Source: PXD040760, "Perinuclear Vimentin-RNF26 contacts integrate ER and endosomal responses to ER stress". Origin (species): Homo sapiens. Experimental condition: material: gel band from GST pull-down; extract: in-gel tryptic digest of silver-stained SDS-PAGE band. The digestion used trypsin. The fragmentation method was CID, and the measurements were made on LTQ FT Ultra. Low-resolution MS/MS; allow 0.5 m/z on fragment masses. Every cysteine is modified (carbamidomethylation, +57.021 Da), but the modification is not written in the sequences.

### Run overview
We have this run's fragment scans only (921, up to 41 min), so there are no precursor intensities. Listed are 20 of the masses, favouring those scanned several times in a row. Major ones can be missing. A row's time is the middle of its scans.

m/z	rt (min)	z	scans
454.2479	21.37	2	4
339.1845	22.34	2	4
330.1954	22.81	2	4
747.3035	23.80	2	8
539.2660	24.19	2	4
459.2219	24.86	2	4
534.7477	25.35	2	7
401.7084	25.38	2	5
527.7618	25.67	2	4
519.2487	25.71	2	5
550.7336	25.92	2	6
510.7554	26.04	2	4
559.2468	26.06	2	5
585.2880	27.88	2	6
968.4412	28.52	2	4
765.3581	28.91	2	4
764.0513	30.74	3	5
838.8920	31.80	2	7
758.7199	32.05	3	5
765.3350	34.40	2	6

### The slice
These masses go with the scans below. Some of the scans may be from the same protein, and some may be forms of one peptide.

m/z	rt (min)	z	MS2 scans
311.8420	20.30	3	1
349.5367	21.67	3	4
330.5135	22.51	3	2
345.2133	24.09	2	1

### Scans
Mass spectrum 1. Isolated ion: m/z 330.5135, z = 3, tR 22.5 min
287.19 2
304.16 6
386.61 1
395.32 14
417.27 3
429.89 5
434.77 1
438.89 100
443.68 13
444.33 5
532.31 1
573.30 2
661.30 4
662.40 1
Ranked matches:
- TVEDEKLR: favoured, 70%
Protein: Heat shock-related 70 kDa protein 2 (HSPA2, P54652), if the peptide is right
Assignments: y6++ 395.32

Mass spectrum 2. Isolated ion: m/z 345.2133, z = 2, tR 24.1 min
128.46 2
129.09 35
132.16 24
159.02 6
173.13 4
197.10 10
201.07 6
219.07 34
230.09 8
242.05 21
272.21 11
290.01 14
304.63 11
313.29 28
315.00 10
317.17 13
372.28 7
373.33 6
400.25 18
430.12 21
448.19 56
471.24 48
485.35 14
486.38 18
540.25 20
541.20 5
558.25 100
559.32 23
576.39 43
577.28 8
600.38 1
Ranked matches:
- LKSAASL: secure, 98%
Protein: Serine protease 1 (PRSS1, P00760, Bos taurus), a common contaminant
Assignments: y1 132.16, y2-H2O 201.07, y2 219.07, b2 242.05, y3-H2O 272.21, y3 290.01, a4 372.28, b4 400.25, y5 448.19, b5 471.24, b6-H2O 540.25, b6 558.25, b6 isotope 559.32, y6 576.39, y6 isotope 577.28

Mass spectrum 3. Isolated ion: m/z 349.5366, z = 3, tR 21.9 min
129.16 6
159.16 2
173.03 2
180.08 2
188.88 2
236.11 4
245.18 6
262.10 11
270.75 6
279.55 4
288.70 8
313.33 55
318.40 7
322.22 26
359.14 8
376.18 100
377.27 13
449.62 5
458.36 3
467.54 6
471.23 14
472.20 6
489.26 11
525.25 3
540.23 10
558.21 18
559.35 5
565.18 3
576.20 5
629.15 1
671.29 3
Relative to scan 2, this peptide measures about 357.18 Da heavier. Recurring here: that scan's b5. Shifted by that mass: scan 2's y1 to 489.26 (y4 here), y2 to 576.20 (y5 here).
Ranked matches:
- LKSAASLNSR: secure, 98%
Protein: Serine protease 1 (PRSS1, P00760, Bos taurus), a common contaminant
Assignments: b5++ 236.11, y2 262.10, b6-H2O++ 270.75, y5++ 288.70, y3-NH3 359.14, y3 376.18, y3 isotope 377.27, b5 471.23, y4 489.26, b6-H2O 540.23, b6 or y5-H2O 558.21, y5 576.20, b7 671.29

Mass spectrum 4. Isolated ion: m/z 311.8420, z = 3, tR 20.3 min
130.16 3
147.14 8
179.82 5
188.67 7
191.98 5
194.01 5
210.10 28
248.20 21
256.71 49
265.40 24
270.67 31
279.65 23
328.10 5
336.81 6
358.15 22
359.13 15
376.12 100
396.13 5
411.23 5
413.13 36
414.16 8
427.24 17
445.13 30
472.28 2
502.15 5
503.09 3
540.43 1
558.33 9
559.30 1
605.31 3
Relative to scan 3, the neutral mass is about 113.08 Da lighter. The peaks in common include scan 3's y3. Moved by the same mass: that scan's b5 to 358.15 (b4 here), b7 to 558.33 (b6 here).
Ranked matches:
- KSAASLNSR: secure, 98%
Protein: Serine protease 1 (PRSS1, P00760, Bos taurus), a common contaminant
Assignments: y3++ 188.67, b6-H2O++ 270.67, b6++ or y5-H2O++ 279.65, b7++ 336.81, b4 358.15, y3 376.12, b5-H2O 427.24, b5 445.13, b6 558.33, b6 isotope 559.30

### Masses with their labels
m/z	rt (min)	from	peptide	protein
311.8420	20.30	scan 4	KSAASLNSR	PRSS1 of Bos taurus, a contaminant
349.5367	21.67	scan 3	LKSAASLNSR	PRSS1 of Bos taurus, a contaminant
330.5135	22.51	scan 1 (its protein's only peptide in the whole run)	TVEDEKLR (uncertain)	HSPA2, if the peptide is right (rests on one peptide)
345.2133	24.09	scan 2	LKSAASL	PRSS1 of Bos taurus, a contaminant

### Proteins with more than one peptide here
- Scans 2, 3 and 4: 3 peptides of Serine protease 1 (PRSS1, P00760, Bos taurus), a common contaminant. These scans cover residues 113-122 of its 246 residues.